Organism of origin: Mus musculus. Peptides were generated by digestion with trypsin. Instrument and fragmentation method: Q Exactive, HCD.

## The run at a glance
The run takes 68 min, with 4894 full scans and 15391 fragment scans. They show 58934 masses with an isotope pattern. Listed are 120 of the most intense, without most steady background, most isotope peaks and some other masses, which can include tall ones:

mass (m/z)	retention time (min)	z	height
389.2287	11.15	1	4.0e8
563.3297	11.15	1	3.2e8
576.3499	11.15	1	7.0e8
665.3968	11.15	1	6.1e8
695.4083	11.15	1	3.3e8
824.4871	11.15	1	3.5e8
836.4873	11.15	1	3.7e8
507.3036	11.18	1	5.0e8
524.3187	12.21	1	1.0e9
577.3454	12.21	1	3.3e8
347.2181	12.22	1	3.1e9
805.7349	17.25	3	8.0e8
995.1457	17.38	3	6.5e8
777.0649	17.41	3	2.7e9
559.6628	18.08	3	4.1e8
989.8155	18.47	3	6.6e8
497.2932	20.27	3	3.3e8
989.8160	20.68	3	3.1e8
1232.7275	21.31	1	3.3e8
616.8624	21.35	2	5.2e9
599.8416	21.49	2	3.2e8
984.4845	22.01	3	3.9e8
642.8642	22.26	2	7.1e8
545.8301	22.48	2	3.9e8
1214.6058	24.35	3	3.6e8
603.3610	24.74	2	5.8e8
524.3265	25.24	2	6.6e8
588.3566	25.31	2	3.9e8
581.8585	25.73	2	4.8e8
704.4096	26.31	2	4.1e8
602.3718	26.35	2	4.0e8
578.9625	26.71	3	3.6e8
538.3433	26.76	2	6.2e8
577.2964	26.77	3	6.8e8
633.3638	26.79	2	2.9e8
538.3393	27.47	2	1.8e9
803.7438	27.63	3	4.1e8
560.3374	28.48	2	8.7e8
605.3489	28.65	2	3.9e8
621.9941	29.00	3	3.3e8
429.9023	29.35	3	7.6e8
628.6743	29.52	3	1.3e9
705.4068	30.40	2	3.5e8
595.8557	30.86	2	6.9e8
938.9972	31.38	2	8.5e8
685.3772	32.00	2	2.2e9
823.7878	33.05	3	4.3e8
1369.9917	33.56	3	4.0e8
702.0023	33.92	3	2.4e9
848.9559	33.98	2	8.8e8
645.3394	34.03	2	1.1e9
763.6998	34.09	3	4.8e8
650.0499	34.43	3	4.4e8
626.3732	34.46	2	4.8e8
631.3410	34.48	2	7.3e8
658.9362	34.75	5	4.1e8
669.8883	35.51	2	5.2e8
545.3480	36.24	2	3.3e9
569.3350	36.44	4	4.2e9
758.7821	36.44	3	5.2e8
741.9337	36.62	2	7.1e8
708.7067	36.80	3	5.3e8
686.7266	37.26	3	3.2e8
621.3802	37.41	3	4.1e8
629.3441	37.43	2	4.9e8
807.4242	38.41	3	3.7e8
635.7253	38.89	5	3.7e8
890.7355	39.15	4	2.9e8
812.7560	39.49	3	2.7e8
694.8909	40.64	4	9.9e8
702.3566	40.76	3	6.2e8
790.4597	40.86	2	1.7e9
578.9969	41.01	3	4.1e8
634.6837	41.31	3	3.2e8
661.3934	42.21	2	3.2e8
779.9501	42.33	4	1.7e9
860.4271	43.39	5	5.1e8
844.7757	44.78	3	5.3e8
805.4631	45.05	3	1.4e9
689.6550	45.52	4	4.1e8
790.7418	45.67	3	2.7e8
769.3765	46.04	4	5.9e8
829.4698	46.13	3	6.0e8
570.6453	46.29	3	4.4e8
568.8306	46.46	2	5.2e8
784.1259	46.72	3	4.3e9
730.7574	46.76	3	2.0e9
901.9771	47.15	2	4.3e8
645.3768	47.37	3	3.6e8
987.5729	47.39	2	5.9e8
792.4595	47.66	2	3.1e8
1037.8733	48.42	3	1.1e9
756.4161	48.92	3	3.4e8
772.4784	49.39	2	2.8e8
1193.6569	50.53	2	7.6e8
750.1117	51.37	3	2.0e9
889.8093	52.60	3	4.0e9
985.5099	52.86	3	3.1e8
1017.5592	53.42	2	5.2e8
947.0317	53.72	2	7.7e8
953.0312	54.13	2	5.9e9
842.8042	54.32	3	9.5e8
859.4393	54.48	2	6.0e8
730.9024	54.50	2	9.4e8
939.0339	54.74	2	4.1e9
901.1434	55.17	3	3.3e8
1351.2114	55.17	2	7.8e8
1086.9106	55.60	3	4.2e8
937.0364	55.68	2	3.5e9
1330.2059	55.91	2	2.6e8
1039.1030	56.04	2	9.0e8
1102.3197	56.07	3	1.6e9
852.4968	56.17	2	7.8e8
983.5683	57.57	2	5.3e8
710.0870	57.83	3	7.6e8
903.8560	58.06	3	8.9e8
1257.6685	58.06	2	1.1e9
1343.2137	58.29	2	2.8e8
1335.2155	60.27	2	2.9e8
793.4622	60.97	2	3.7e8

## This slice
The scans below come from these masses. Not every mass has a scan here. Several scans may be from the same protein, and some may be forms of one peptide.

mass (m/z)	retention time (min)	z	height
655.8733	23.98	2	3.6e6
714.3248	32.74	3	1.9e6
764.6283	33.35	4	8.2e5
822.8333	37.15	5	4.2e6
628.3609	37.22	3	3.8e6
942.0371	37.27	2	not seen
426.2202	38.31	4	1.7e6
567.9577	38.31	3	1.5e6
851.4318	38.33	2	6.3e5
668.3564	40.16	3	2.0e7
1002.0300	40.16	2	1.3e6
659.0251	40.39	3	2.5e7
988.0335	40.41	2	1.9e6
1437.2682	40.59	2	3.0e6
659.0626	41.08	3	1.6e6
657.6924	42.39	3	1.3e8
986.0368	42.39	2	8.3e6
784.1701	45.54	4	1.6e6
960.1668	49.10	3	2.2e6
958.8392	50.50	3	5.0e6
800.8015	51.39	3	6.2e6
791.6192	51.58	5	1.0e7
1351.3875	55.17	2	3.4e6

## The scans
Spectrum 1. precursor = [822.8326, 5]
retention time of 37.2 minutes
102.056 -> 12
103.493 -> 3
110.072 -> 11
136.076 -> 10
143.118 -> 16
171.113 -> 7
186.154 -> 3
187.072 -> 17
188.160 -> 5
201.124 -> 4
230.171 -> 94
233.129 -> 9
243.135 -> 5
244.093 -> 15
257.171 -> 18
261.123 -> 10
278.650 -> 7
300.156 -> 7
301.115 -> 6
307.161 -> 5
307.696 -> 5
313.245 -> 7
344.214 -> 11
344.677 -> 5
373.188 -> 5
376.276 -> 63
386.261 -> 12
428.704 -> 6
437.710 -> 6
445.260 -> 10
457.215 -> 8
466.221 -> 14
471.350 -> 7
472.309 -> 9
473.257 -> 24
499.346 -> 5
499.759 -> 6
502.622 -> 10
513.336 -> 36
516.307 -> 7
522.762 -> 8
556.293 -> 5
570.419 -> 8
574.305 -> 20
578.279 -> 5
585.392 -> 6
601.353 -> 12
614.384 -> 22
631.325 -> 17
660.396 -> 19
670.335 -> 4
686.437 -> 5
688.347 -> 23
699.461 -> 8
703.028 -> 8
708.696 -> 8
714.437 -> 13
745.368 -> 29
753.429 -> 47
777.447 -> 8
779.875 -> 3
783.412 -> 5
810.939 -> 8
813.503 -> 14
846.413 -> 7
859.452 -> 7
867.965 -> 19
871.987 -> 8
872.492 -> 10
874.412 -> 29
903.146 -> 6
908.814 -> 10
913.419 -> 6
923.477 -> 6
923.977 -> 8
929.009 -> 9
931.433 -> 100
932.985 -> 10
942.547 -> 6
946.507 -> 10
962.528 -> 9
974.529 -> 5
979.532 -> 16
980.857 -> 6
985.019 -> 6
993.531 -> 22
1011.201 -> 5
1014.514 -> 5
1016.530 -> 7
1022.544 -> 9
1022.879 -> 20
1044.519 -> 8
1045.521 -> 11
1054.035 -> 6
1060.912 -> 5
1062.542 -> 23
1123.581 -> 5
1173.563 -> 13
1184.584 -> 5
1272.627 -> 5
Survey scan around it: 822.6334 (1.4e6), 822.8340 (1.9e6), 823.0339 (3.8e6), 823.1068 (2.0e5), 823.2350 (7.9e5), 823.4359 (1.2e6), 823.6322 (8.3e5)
Suggested sequence: [+229.1629]-NETGGGEGIEVLK[+229.1629]NEPYENDGEK[+229.1629]GQYTHK[+229.1629] picked at isotope +1 [high, 99%]
Ion assignments:
  102.056 imm(E)
  110.072 imm(H)
  136.076 imm(Y)
  143.118 internal-GI-CO
  171.113 internal-GI
  187.072 internal-GE
  230.171 whole tag
  233.129 internal-PY-CO
  243.135 internal-IE
  244.093 internal-NE
  257.171 y2^2
  261.123 internal-PY
  300.156 internal-EGI
  301.115 internal-GGGE
  307.696 y3^2
  344.214 b1
  376.276 y1
  445.260 a2
  471.350 internal-LK[+229.1629]
  472.309 internal-K[+229.1629]N
  473.257 b2
  502.622 y9^3
  513.336 y2
  556.293 b3-H2O
  570.419 internal-VLK[+229.1629]
  574.305 b3
  585.392 internal-LK[+229.1629]N
  601.353 internal-K[+229.1629]NE
  614.384 y3
  631.325 b4
  660.396 y7^2
  670.335 b5-H2O
  688.347 b5
  699.461 internal-EVLK[+229.1629]
  708.696 y14^3
  714.437 internal-LK[+229.1629]NE
  745.368 b6
  753.429 y9^2
  777.447 y4
  810.939 y10^2
  846.413 a7
  859.452 y11-NH3^2
  867.965 y11^2
  871.987 b13^2
  872.492 b13^2 M+1
  874.412 b7
  908.814 y17^3
  913.419 b8-H2O
  923.477 y12-H2O^2
  923.977 y12-NH3^2
  929.009 b14^2
  931.433 b8
  946.507 y18^3
  962.528 y6
  979.532 y19^3
  985.019 b15-NH3^2
  993.531 b15^2
  1022.544 y20^3
  1022.879 y20^3 M+1
  1044.519 b9
  1045.521 b9 M+1
  1054.035 y14-NH3^2
  1062.542 y14^2
  1123.581 b17^2
  1173.563 b10
  1272.627 b11

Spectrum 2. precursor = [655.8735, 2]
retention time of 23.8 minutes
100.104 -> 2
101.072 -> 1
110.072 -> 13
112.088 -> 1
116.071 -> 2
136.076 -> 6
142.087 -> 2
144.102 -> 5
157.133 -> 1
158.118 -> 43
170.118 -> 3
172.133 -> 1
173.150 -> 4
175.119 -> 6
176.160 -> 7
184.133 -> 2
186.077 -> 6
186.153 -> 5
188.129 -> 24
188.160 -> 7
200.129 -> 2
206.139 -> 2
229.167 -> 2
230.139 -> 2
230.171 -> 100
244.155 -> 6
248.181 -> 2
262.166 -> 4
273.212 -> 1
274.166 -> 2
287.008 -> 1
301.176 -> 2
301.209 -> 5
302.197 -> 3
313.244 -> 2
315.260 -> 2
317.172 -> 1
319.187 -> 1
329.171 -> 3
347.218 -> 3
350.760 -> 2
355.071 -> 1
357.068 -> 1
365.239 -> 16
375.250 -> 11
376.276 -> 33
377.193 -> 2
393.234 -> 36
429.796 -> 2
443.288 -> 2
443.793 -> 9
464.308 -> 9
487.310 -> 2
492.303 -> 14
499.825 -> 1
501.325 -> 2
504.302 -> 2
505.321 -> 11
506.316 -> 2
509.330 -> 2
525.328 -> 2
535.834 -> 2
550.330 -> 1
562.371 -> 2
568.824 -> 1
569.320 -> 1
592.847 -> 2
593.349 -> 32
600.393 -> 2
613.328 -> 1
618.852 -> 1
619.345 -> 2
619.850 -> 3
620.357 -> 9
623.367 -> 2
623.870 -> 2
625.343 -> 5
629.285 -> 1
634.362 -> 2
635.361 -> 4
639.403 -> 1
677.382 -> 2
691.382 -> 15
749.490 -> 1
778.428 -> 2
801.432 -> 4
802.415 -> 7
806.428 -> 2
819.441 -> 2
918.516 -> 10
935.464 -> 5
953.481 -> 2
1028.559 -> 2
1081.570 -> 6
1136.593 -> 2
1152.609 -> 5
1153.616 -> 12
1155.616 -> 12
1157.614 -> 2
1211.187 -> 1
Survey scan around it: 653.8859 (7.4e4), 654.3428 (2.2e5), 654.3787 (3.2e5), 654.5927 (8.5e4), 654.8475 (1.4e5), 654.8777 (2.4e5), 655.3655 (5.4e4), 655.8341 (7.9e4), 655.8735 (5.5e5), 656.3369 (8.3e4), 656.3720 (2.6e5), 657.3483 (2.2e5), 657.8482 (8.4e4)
Suggested sequence: [+229.1629]-YVQGEEK[+229.1629] [high, 99%]
Ion assignments:
  101.072 imm(Q)
  136.076 imm(Y)
  230.171 whole tag
  365.239 a1
  376.276 y1
  393.234 b1
  464.308 a2
  487.310 y2-H2O
  492.303 b2
  505.321 y2
  620.357 b3
  634.362 y3
  677.382 b4
  691.382 y4
  778.428 a5
  801.432 y5-H2O
  802.415 y5-NH3
  806.428 b5
  819.441 y5
  918.516 y6
  935.464 b6

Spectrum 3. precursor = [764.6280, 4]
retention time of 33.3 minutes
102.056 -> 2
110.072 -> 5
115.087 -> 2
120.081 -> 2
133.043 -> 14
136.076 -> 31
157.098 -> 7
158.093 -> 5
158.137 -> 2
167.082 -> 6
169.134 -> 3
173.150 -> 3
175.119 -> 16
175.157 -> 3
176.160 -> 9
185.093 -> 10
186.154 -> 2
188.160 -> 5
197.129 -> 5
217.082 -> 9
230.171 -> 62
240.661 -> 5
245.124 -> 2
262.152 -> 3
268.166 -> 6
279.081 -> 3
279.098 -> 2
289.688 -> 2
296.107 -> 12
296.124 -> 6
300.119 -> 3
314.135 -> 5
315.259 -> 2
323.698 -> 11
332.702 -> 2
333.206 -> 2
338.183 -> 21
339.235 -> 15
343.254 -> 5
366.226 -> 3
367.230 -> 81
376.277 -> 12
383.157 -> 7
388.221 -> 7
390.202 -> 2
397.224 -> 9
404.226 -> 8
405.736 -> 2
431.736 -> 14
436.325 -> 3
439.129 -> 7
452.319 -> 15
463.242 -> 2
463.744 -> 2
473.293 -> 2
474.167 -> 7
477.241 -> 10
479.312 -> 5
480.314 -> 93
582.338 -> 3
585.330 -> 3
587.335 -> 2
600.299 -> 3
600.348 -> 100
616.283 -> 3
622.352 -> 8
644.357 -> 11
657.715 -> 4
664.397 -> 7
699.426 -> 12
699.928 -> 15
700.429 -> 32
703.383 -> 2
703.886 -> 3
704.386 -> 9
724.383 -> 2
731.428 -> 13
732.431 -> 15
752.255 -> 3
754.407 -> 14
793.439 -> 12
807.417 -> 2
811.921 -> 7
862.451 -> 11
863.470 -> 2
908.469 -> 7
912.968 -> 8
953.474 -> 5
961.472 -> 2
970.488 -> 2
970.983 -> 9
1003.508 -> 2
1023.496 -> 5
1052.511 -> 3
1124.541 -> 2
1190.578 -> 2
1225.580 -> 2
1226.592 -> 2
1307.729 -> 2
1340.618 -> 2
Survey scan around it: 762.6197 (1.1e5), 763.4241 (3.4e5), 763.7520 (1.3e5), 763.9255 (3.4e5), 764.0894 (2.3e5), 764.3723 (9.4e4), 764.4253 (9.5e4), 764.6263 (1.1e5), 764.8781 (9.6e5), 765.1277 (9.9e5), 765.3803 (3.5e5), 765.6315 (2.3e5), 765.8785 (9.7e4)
Suggested sequence: [+229.1629]-HLPSEC[+57.0215]YDTTDTYGNK[+229.1629]DPVAASR [high, 99%]
Ion assignments:
  102.056 imm(E)
  110.072 imm(H)
  133.043 imm(C(cam))
  136.076 imm(Y)
  157.098 internal-PS-CO
  158.093 y1-NH3
  167.082 internal-PS-H2O
  169.134 internal-PV-CO
  175.119 y1
  185.093 internal-PS
  197.129 internal-PV
  217.082 internal-SE
  230.171 whole tag
  240.661 b2^2
  245.124 y2-NH3
  262.152 y2
  268.166 internal-PVA
  279.098 internal-YD
  296.124 internal-PSE-H2O
  314.135 internal-PSE
  323.698 b4-H2O^2
  332.702 b4^2
  339.235 a1
  367.230 b1
  388.221 b5-H2O^2
  397.224 b5^2
  404.226 y4
  439.129 internal-C[+57.0215]YD
  452.319 a2
  473.293 internal-K[+229.1629]D
  474.167 internal-PSEC[+57.0215]
  477.241 b6^2
  480.314 b2
  582.338 y6-H2O
  585.330 y9-NH3^2
  587.335 internal-NK[+229.1629]D
  600.348 y6
  616.283 b8^2
  622.352 y10^2
  644.357 internal-GNK[+229.1629]D
  664.397 b4
  703.886 y11^2
  752.255 internal-PSEC[+57.0215]YD
  754.407 y12^2
  793.439 b5
  811.921 y13^2
  862.451 y14^2
  912.968 y15^2
  953.474 b6
  961.472 y16-H2O^2
  970.488 y16^2

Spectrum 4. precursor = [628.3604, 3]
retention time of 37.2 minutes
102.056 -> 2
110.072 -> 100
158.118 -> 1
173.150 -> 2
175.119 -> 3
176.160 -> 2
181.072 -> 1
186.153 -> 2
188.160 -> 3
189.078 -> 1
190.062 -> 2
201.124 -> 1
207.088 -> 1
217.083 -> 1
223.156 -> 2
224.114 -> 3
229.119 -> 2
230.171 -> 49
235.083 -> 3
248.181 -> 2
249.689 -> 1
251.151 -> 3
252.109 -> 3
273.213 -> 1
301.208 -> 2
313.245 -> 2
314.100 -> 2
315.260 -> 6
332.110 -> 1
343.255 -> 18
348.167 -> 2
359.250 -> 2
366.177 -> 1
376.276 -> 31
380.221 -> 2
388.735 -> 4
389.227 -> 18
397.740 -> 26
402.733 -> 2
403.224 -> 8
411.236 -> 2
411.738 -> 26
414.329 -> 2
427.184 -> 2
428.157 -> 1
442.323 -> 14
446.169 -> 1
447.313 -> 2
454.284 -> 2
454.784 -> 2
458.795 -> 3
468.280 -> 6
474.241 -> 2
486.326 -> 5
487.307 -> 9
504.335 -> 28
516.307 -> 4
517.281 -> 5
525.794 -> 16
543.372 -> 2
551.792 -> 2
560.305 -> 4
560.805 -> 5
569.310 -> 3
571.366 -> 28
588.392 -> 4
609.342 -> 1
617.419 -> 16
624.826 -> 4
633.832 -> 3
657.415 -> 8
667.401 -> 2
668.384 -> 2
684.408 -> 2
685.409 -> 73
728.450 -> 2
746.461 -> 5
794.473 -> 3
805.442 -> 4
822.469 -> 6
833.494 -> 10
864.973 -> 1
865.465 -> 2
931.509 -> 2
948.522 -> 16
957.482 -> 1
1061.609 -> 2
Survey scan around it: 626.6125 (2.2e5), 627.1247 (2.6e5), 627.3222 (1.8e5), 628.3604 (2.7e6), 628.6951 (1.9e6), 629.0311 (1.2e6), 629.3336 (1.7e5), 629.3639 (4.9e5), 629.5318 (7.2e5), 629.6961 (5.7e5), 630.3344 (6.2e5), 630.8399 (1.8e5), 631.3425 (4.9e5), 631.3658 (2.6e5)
Suggested sequence: [+229.1629]-LVENHLDSEIQK[+229.1629] [high, 99%]
Ion assignments:
  102.056 imm(E)
  110.072 imm(H)
  201.124 internal-VE-CO
  217.083 internal-SE
  223.156 internal-HL-CO
  224.114 internal-NH-CO
  229.119 internal-VE
  230.171 whole tag
  251.151 internal-HL
  252.109 internal-NH
  314.100 internal-DSE-H2O
  315.260 a1
  332.110 internal-DSE
  343.255 b1
  359.250 y1-NH3
  366.177 internal-HLD
  376.276 y1
  402.733 b5-H2O^2
  403.224 b5-NH3^2
  411.738 b5^2
  414.329 a2
  442.323 b2
  468.280 b6^2
  486.326 y2-H2O
  487.307 y2-NH3
  504.335 y2
  517.281 b7-NH3^2
  525.794 b7^2
  543.372 a3
  560.305 b8-H2O^2
  560.805 b8-H2O^2 M+1
  569.310 b8^2
  571.366 b3
  617.419 y3
  624.826 b9-H2O^2
  633.832 b9^2
  657.415 a4
  667.401 b4-H2O
  668.384 b4-NH3
  685.409 b4
  728.450 y4-H2O
  746.461 y4
  794.473 a5
  805.442 b5-NH3
  822.469 b5
  833.494 y5
  948.522 y6
  1061.609 y7

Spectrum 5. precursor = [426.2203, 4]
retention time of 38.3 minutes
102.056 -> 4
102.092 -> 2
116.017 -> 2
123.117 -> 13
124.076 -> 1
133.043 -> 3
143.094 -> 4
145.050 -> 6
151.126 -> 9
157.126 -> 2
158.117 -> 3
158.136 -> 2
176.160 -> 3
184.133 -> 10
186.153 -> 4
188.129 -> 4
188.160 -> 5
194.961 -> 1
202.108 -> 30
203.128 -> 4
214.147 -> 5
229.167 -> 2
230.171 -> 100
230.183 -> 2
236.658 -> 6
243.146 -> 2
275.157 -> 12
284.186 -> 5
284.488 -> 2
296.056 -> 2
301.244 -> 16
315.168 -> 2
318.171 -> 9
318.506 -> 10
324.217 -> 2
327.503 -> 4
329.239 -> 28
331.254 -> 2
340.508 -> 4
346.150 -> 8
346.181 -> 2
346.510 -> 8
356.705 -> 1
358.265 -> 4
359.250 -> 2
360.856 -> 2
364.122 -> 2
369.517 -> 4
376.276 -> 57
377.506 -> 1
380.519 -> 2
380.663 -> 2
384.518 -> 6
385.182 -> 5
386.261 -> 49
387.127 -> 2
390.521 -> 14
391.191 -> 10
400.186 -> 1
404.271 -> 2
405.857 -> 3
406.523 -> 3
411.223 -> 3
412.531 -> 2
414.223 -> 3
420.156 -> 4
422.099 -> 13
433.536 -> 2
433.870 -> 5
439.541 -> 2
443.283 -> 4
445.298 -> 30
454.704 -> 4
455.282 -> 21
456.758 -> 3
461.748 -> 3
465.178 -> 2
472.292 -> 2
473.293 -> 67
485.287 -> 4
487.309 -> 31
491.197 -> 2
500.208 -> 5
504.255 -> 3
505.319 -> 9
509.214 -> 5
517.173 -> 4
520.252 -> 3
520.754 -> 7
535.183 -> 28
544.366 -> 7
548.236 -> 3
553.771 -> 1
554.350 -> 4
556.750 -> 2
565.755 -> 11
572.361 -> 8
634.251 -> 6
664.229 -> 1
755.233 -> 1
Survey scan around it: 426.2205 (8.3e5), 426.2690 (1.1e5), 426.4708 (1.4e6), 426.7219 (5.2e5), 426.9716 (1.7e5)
Suggested sequence: [+229.1629]-VGSVLQEGC[+57.0215]EK[+229.1629] with a calcium ion in place of two protons (+37.947 Da) (unlocalised) [fairly high, 90%]
Ion assignments:
  102.056 imm(E)
  133.043 imm(C(cam))
  230.171 whole tag
  301.244 a1
  329.239 b1
  358.265 a2
  359.250 y1-NH3
  376.276 y1
  380.663 y4^2
  386.261 b2
  445.298 a3
  455.282 b3-H2O
  473.293 b3
  500.208 y6-H2O^2
  509.214 y6^2
  544.366 a4
  554.350 b4-H2O
  556.750 y7-H2O^2
  565.755 y7^2
  572.361 b4

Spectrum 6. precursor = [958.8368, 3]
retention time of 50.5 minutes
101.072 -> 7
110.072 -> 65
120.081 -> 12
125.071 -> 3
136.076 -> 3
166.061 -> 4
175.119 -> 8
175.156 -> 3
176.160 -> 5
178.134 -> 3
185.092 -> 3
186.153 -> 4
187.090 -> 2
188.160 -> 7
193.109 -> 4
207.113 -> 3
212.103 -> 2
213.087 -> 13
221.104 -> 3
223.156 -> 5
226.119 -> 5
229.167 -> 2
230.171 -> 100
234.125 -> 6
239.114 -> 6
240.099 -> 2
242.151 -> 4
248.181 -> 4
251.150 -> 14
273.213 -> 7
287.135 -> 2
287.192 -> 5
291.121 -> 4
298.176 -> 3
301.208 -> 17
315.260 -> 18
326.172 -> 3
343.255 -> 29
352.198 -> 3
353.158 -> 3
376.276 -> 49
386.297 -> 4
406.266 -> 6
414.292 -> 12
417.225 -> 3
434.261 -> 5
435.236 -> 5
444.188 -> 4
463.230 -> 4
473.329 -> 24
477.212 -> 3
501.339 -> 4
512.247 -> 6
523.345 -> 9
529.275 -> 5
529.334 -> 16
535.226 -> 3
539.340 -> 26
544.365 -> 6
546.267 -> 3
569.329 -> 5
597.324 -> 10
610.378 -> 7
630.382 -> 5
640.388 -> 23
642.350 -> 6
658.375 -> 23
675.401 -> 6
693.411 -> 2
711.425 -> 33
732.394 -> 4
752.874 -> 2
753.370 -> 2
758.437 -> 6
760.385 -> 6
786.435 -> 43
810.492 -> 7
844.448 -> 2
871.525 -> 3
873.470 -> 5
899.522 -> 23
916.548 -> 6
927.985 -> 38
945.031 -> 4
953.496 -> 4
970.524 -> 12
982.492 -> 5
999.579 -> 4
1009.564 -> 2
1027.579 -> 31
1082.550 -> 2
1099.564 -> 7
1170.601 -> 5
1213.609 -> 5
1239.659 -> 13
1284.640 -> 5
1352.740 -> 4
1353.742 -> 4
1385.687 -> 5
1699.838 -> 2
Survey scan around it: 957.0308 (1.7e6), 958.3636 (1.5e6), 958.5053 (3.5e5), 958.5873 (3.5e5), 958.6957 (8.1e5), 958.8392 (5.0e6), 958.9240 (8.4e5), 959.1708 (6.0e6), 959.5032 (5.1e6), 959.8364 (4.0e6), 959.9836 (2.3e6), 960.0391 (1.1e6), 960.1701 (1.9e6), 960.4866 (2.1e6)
Suggested sequence: [+229.1629]-IWEQIQPDLHTNAEC[+57.0215]VATYK[+229.1629] [high, 99%]
Ion assignments:
  101.072 imm(Q)
  110.072 imm(H)
  136.076 imm(Y)
  185.092 internal-PD-CO
  213.087 internal-PD
  221.104 internal-HT-H2O
  223.156 internal-LH-CO
  226.119 internal-QP
  230.171 whole tag
  239.114 internal-HT
  242.151 internal-QI
  251.150 internal-LH
  287.135 internal-TNA
  315.260 a1
  326.172 internal-PDL
  343.255 b1
  352.198 internal-LHT
  353.158 internal-HTN
  376.276 y1
  444.188 internal-WEQ
  463.230 internal-PDLH
  501.339 a2
  529.334 b2
  539.340 y2
  630.382 a3
  640.388 y3
  658.375 b3
  693.411 y4-H2O
  711.425 y4
  752.874 y11-H2O^2
  753.370 y11-NH3^2
  758.437 a4
  786.435 b4
  810.492 y5
  871.525 a5
  899.522 b5
  953.496 y6-NH3
  970.524 y6
  999.579 a6
  1009.564 b6-H2O
  1027.579 b6
  1099.564 y7
  1170.601 y8
  1239.659 b8
  1284.640 y9
  1352.740 b9
  1353.742 b9 M+1
  1385.687 y10

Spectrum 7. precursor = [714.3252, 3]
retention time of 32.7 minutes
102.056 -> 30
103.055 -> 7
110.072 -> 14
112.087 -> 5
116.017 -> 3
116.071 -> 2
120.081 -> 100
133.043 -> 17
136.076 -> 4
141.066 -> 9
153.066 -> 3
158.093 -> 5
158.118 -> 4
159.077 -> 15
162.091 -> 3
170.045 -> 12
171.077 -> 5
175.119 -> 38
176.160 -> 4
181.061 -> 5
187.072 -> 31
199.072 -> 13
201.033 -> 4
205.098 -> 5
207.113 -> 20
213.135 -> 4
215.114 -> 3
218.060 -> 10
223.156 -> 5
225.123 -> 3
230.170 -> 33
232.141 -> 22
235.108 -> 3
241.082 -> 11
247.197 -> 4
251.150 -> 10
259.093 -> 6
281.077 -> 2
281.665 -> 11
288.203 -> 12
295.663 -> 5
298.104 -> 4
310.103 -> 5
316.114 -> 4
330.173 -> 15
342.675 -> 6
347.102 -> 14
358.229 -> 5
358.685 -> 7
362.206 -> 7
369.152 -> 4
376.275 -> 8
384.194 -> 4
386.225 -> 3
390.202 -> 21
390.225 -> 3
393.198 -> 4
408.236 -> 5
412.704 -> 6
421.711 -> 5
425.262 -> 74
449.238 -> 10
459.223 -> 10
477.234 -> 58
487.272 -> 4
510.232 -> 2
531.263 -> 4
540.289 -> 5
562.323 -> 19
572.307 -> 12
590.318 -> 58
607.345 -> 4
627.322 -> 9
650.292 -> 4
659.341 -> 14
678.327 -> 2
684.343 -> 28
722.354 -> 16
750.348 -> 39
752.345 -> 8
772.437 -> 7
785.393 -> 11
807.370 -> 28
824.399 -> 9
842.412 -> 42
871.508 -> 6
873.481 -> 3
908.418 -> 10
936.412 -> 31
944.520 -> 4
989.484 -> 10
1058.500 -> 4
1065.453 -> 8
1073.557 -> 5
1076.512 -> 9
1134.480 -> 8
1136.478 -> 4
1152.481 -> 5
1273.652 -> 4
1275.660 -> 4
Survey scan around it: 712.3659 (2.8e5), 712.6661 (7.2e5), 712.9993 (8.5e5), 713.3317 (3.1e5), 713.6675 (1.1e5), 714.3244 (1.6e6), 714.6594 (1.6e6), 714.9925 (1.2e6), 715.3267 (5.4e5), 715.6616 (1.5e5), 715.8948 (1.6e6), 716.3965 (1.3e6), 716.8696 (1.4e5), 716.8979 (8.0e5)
Suggested sequence: [+229.1629]-C[+57.0215]SLC[+57.0215]GEESFGTGSDHLR [high, 99%]
Ion assignments:
  102.056 imm(E)
  110.072 imm(H)
  112.087 imm(R-NH3)
  120.081 imm(F)
  133.043 imm(C(cam))
  141.066 internal-GT-H2O
  158.093 y1-NH3
  159.077 internal-GT
  175.119 y1
  187.072 internal-GE
  205.098 internal-FG
  207.113 internal-SF-CO
  213.135 y3^2
  218.060 internal-C[+57.0215]G
  223.156 internal-HL-CO
  230.170 whole tag
  235.108 internal-SF
  241.082 internal-EE-H2O
  251.150 internal-HL
  259.093 internal-EE
  288.203 y2
  298.104 internal-GEE-H2O
  316.114 internal-GEE
  342.675 y6^2
  347.102 internal-C[+57.0215]GE
  362.206 a1
  384.194 y7-H2O^2
  390.202 b1
  393.198 y7^2
  408.236 y3-NH3
  412.704 y8-H2O^2
  421.711 y8^2
  425.262 y3
  449.238 a2
  459.223 b2-H2O
  477.234 b2
  540.289 y4
  562.323 a3
  572.307 b3-H2O
  590.318 b3
  627.322 y5
  684.343 y6
  722.354 a4
  750.348 b4
  785.393 y7
  807.370 b5
  824.399 y8-H2O
  842.412 y8
  908.418 a6
  936.412 b6
  989.484 y9
  1058.500 y10-H2O
  1065.453 b7
  1076.512 y10
  1134.480 b8-H2O
  1152.481 b8

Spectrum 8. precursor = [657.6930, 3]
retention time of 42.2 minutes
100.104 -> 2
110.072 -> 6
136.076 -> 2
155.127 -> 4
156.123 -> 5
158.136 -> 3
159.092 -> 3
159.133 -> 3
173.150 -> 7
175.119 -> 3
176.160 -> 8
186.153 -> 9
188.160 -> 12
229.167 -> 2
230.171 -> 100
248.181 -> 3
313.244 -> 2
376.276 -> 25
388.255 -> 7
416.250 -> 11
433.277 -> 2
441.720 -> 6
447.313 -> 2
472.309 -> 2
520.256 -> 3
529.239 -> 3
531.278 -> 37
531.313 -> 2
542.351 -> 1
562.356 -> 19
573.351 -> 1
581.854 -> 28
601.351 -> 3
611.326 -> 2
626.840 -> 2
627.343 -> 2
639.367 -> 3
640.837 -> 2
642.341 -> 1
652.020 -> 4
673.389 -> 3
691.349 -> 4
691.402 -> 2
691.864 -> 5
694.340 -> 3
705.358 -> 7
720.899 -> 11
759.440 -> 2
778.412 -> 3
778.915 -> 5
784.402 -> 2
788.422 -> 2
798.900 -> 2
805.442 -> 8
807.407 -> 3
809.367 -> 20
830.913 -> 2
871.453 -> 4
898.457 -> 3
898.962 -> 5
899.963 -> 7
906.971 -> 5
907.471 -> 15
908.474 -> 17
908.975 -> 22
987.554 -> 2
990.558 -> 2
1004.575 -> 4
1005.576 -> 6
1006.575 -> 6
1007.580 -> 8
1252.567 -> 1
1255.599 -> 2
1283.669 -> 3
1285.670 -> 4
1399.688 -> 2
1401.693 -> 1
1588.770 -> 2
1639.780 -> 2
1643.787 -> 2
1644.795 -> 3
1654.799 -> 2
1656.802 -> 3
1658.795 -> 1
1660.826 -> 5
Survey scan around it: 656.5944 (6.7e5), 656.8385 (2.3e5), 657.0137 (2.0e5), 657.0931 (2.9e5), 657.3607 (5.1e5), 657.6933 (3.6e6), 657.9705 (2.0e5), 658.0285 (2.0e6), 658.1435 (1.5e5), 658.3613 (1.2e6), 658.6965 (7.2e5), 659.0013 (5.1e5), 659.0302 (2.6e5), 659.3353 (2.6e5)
Suggested sequence: [+229.1629]-WDYDK[+229.1629]NEWK[+229.1629] [high, 99%]
Ion assignments:
  136.076 imm(Y)
  159.092 imm(W)
  230.171 whole tag
  376.276 y1
  388.255 a1
  416.250 b1
  531.278 b2
  562.356 y2
  581.854 y5^2
  601.351 internal-K[+229.1629]NE
  639.367 y6^2
  640.837 b6^2
  652.020 precursor-NH3^3
  673.389 y3-H2O
  691.402 y3
  694.340 b3
  705.358 b7^2
  720.899 y7^2
  778.412 y8^2
  778.915 y8^2 M+1
  788.422 y4-NH3
  805.442 y4
  809.367 b4

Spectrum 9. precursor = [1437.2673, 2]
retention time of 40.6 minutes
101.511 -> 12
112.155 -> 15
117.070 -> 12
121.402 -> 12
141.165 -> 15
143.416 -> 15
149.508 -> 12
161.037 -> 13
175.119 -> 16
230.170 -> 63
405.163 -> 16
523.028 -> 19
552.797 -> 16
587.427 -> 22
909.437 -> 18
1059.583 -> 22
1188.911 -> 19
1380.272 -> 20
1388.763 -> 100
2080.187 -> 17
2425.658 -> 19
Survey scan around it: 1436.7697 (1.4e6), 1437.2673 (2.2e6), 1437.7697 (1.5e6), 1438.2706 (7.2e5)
Suggested sequence: no confident match

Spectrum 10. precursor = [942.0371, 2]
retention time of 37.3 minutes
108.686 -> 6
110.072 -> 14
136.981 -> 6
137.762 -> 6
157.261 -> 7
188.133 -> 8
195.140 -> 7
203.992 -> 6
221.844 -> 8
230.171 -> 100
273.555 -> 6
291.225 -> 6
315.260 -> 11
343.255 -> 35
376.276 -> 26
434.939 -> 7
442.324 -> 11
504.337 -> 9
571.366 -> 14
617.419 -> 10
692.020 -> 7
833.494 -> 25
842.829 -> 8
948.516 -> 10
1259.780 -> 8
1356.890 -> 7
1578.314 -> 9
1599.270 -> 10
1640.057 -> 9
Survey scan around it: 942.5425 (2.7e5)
Same neutral mass as scan 4, in a different charge state and at about the same time. Shared peaks include that scan's b1, b2, b3, y1, y2, y3, y5 and y6.
Suggested sequence: [+229.1629]-LVENHLDSEIQK[+229.1629] [high, 99%]
Ion assignments:
  110.072 imm(H)
  230.171 whole tag
  315.260 a1
  343.255 b1
  376.276 y1
  442.324 b2
  504.337 y2
  571.366 b3
  617.419 y3
  833.494 y5
  948.516 y6

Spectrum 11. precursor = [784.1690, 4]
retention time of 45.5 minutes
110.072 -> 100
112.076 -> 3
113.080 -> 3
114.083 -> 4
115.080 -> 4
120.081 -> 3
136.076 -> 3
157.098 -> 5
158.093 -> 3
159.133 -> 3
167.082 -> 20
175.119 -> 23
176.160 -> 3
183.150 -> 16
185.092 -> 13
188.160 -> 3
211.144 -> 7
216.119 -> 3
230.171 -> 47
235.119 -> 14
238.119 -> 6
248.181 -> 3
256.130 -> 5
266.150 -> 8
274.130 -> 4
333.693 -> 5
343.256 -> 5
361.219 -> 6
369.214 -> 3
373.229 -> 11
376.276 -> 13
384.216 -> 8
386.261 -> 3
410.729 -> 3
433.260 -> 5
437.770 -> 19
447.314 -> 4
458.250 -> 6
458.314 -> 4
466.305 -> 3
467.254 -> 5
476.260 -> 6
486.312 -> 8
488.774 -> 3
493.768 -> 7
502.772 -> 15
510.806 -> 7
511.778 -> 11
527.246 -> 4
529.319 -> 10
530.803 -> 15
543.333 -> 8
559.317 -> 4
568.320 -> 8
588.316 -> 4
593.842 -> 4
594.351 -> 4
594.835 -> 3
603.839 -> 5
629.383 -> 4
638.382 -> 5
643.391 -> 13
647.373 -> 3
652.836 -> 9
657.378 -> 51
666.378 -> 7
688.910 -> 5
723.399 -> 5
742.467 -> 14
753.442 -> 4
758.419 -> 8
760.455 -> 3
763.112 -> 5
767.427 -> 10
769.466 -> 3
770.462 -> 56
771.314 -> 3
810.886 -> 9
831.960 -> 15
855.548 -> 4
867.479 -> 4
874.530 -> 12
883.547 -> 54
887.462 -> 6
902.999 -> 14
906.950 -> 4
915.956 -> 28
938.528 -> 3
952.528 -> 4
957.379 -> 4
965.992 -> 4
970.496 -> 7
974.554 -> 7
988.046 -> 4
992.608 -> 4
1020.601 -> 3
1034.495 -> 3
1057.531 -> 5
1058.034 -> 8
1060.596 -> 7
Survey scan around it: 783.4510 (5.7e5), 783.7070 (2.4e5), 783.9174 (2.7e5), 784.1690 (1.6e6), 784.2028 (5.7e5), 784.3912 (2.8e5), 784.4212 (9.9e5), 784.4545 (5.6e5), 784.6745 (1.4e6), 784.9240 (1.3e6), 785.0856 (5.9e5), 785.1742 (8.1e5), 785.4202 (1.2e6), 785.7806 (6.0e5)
Suggested sequence: [+229.1629]-E[+14.0157]IGNLLHPSVPISNDEDADNK[+229.1629]VER [fairly high, 90%]
Ion assignments:
  110.072 imm(H)
  157.098 internal-PS-CO
  158.093 y1-NH3
  167.082 internal-PS-H2O
  175.119 y1
  183.150 internal-PI-CO
  185.092 internal-PS
  211.144 internal-PI
  230.171 whole tag
  235.119 internal-HP
  373.229 b1
  437.770 y5^2
  458.314 a2
  486.312 b2
  510.806 b7^2
  527.246 internal-PISND
  530.803 y7^2
  543.333 b3
  588.316 y8^2
  593.842 b9-H2O^2
  629.383 a4
  652.836 y9^2
  657.378 b4
  742.467 a5
  753.442 b5-NH3
  770.462 b5
  810.886 y12^2
  855.548 a6
  874.530 y5
  883.547 b6
  906.950 y14-H2O^2
  915.956 y14^2
  992.608 a7
  1020.601 b7
  1057.531 y17^2
  1058.034 y17^2 M+1
  1060.596 y7

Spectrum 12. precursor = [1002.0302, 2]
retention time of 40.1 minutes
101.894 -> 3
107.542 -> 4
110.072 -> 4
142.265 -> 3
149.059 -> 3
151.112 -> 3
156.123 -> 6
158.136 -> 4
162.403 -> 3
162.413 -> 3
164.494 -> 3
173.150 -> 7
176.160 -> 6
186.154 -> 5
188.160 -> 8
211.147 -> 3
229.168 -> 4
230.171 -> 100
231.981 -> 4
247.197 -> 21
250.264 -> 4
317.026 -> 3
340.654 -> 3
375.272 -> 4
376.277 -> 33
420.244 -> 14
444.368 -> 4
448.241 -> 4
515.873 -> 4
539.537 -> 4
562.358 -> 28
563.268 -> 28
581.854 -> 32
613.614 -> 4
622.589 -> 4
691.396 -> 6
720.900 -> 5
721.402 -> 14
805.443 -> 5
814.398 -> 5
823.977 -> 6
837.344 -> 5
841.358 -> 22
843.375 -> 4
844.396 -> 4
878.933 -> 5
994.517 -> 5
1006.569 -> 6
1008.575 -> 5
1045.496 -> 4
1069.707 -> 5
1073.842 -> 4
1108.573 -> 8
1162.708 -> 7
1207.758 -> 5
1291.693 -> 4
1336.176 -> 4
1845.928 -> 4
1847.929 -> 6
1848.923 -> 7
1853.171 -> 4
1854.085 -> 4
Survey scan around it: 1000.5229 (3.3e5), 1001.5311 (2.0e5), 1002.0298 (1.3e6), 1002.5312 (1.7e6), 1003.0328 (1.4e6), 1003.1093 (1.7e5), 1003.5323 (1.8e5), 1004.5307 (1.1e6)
Relative to scan 8, the neutral mass is about 31.99 Da heavier. Recurring here: that scan's y1, y2, y3, y4, y5^2 and y7^2. Shifted by that mass: scan 8's b1 to 448.241, b2 to 563.268, b4 to 841.358.
Suggested sequence: [+229.1629]-W[+31.9898]DYDK[+229.1629]NEWK[+229.1629] [fairly high, 90%]
Ion assignments:
  230.171 whole tag
  376.277 y1
  420.244 a1
  448.241 b1
  562.358 y2
  563.268 b2
  581.854 y5^2
  691.396 y3
  720.900 y7^2
  805.443 y4
  814.398 b8^2
  841.358 b4
  1162.708 y5

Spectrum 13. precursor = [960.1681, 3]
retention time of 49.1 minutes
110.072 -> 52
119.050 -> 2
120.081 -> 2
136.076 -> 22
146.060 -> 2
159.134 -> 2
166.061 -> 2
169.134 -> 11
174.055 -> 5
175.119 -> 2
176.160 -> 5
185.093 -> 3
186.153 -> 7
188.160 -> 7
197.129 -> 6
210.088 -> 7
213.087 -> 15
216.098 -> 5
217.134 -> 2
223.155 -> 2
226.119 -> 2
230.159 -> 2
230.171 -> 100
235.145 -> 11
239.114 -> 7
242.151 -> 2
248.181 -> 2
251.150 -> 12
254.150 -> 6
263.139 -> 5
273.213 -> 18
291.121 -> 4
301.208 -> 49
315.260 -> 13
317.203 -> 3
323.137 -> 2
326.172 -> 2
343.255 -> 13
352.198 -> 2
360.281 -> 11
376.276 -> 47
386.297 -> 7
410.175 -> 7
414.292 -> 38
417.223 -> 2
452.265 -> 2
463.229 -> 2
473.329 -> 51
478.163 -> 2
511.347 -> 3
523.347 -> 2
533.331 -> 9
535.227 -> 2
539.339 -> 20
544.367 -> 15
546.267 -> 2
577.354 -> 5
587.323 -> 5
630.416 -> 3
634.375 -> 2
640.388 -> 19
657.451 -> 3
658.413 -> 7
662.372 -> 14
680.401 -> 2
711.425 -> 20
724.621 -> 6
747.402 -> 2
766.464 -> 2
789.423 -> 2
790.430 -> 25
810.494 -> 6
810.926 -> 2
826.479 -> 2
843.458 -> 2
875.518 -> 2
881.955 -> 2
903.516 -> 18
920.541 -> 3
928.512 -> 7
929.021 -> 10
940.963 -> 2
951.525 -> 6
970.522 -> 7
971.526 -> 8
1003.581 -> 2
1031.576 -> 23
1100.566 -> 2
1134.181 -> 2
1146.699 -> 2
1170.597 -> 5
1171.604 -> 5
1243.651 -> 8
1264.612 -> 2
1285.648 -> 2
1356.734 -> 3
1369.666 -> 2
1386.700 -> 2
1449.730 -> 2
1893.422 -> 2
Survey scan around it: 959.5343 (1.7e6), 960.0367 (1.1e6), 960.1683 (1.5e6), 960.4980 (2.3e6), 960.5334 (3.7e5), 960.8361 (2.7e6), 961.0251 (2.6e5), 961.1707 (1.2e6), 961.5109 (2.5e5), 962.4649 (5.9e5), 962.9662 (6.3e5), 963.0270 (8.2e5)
Against scan 6, the neutral mass is about 3.99 Da heavier. Shared peaks include that scan's b1, y1, y2, y3, y4, y5, y6 and y8. Shifted by that mass: scan 6's b2 to 533.331, b3 to 662.372, b4 to 790.430, b5 to 903.516, b6 to 1031.576.
Suggested sequence: [+229.1629]-IW[+3.9949]EQIQPDLHTNAEC[+57.0215]VATYK[+229.1629] [fairly high, 90%]
Ion assignments:
  110.072 imm(H)
  136.076 imm(Y)
  230.171 whole tag
  315.260 a1
  326.172 internal-PDL
  343.255 b1
  352.198 internal-LHT
  376.276 y1
  463.229 internal-PDLH
  533.331 b2
  539.339 y2
  634.375 a3
  640.388 y3
  662.372 b3
  711.425 y4
  747.402 b10^2
  790.430 b4
  810.494 y5
  875.518 a5
  881.955 b13-NH3^2
  903.516 b5
  970.522 y6
  971.526 y6 M+1
  1003.581 a6
  1031.576 b6
  1170.597 y8
  1171.604 y8 M+1
  1243.651 b8
  1356.734 b9

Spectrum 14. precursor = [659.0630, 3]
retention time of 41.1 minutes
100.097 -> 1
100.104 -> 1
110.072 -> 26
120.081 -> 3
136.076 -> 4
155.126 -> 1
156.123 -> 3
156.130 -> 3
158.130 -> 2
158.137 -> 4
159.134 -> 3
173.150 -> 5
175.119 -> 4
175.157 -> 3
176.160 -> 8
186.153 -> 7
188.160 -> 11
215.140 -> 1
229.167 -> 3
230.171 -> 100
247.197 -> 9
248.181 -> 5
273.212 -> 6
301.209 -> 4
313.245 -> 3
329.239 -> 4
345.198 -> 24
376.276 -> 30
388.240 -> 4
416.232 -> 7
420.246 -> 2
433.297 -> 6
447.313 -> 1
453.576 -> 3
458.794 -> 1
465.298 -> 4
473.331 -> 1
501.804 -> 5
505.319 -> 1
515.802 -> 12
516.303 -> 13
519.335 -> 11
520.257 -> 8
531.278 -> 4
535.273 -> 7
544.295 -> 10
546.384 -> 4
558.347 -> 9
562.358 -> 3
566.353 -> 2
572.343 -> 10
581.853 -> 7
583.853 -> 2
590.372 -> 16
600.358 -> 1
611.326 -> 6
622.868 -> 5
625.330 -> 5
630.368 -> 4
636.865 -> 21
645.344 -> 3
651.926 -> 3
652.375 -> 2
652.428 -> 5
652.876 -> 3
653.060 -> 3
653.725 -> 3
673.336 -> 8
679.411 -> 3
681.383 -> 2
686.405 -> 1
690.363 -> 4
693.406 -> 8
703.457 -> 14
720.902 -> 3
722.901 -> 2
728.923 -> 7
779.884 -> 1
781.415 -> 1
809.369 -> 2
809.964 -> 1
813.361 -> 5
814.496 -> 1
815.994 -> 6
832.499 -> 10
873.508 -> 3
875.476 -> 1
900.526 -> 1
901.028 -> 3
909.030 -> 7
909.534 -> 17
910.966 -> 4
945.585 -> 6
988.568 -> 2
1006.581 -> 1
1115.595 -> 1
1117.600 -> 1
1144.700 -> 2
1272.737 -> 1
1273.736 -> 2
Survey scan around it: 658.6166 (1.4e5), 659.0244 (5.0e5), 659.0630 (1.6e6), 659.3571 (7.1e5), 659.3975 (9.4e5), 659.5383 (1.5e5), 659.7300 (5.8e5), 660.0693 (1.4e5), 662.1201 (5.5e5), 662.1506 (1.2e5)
Suggested sequence: [+229.1629]-DAQEK[+229.1629]LELAE[+14.0157]K[+229.1629] [fairly high, 90%]
Ion assignments:
  230.171 whole tag
  345.198 b1
  376.276 y1
  388.240 a2
  416.232 b2
  515.802 b5^2
  516.303 a3
  519.335 y2
  544.295 b3
  572.343 b6^2
  590.372 y3
  636.865 b7^2
  645.344 a4
  651.926 y7^2
  653.060 precursor-H2O^3
  673.336 b4
  686.405 internal-AQEK[+229.1629]
  693.406 b8^2
  703.457 y4
  728.923 b9^2
  814.496 y5-H2O
  815.994 y10^2
  832.499 y5
  945.585 y6

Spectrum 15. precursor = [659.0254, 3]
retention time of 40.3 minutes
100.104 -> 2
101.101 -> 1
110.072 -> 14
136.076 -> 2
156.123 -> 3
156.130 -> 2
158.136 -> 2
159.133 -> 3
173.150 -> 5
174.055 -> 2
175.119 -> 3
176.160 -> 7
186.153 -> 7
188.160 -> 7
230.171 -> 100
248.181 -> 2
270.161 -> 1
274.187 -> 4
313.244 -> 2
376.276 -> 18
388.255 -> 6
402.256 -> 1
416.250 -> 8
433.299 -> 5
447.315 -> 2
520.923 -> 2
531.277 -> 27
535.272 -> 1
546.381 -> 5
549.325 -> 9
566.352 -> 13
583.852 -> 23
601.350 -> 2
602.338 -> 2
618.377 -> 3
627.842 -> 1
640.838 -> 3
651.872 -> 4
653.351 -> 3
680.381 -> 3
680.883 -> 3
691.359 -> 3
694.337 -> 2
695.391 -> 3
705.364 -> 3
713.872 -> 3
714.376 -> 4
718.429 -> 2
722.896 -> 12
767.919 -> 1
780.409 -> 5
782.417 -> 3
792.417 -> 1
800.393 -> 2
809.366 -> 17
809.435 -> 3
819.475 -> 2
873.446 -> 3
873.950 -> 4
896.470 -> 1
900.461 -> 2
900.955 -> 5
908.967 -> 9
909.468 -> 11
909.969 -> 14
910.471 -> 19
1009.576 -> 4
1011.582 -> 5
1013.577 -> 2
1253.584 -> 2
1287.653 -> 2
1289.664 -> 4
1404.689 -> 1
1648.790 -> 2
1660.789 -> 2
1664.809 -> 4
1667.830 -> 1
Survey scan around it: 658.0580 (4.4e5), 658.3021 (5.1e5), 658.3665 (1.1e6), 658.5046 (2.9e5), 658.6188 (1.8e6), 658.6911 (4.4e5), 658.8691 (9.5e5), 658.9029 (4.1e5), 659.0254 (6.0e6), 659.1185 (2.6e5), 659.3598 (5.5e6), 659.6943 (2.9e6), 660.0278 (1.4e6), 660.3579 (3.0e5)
Relative to scan 8, the neutral mass is about 4.00 Da heavier. Shared peaks include that scan's b1, b2, b3, b4, b6^2, b7^2 and y1. Moved by the same mass, divided by the ion's charge: that scan's y2 to 566.352, y3 to 695.391, y4 to 809.435, y5^2 to 583.852, y7^2 to 722.896.
Suggested sequence: [+229.1629]-WDYDK[+229.1629]NEW[+3.9949]K[+229.1629] [fairly high, 90%]
Ion assignments:
  136.076 imm(Y)
  230.171 whole tag
  376.276 y1
  388.255 a1
  416.250 b1
  531.277 b2
  549.325 y2-NH3
  566.352 y2
  583.852 y5^2
  601.350 internal-K[+229.1629]NE
  640.838 b6^2
  653.351 precursor-NH3^3
  694.337 b3
  695.391 y3
  705.364 b7^2
  714.376 y7-NH3^2
  722.896 y7^2
  780.409 y8^2
  792.417 y4-NH3
  800.393 b8^2
  809.366 b4
  809.435 y4

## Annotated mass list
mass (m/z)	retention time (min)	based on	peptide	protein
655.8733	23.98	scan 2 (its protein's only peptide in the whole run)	[+229.1629]-YVQGEEK[+229.1629]	CEFIP (rests on one peptide)
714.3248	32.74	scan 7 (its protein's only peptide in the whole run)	[+229.1629]-C[+57.0215]SLC[+57.0215]GEESFGTGSDHLR	Pgm5 (rests on one peptide)
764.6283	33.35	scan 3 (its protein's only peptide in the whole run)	[+229.1629]-HLPSEC[+57.0215]YDTTDTYGNK[+229.1629]DPVAASR	Tyw5 (rests on one peptide)
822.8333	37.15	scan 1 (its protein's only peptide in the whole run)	[+229.1629]-NETGGGEGIEVLK[+229.1629]NEPYENDGEK[+229.1629]GQYTHK[+229.1629] picked at isotope +1	Pitpnb (rests on one peptide)
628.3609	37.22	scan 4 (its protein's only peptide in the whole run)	[+229.1629]-LVENHLDSEIQK[+229.1629]	Txndc9 (rests on one peptide)
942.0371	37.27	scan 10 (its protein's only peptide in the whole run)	[+229.1629]-LVENHLDSEIQK[+229.1629]	Txndc9 (rests on one peptide)
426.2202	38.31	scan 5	[+229.1629]-VGSVLQEGC[+57.0215]EK[+229.1629] plus a calcium ion in place of two protons (+37.947 Da), site not determined	Sdha
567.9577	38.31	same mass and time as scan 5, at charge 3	[+229.1629]-VGSVLQEGC[+57.0215]EK[+229.1629], carrying a calcium ion in place of two protons (+37.947 Da) at an undetermined site	Sdha
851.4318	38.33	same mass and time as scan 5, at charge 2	[+229.1629]-VGSVLQEGC[+57.0215]EK[+229.1629], carrying a calcium ion in place of two protons (+37.947 Da) at an undetermined site	Sdha
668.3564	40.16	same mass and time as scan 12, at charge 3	[+229.1629]-W[+31.9898]DYDK[+229.1629]NEWK[+229.1629]	Cox4i1
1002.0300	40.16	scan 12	[+229.1629]-W[+31.9898]DYDK[+229.1629]NEWK[+229.1629]	Cox4i1
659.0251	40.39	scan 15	[+229.1629]-WDYDK[+229.1629]NEW[+3.9949]K[+229.1629]	Cox4i1
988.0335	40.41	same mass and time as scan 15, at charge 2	[+229.1629]-WDYDK[+229.1629]NEW[+3.9949]K[+229.1629]	Cox4i1
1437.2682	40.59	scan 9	unassigned	-
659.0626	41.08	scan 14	[+229.1629]-DAQEK[+229.1629]LELAE[+14.0157]K[+229.1629]	Tpm1 (or a close relative)
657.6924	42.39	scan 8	[+229.1629]-WDYDK[+229.1629]NEWK[+229.1629]	Cox4i1
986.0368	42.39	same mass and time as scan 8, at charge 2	[+229.1629]-WDYDK[+229.1629]NEWK[+229.1629]	Cox4i1
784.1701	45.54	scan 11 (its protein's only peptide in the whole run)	[+229.1629]-E[+14.0157]IGNLLHPSVPISNDEDADNK[+229.1629]VER	Sars1 (rests on one peptide)
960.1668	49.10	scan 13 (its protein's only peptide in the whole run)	[+229.1629]-IW[+3.9949]EQIQPDLHTNAEC[+57.0215]VATYK[+229.1629]	Aimp1 (rests on one peptide)
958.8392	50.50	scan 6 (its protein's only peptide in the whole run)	[+229.1629]-IWEQIQPDLHTNAEC[+57.0215]VATYK[+229.1629]	Aimp1 (rests on one peptide)
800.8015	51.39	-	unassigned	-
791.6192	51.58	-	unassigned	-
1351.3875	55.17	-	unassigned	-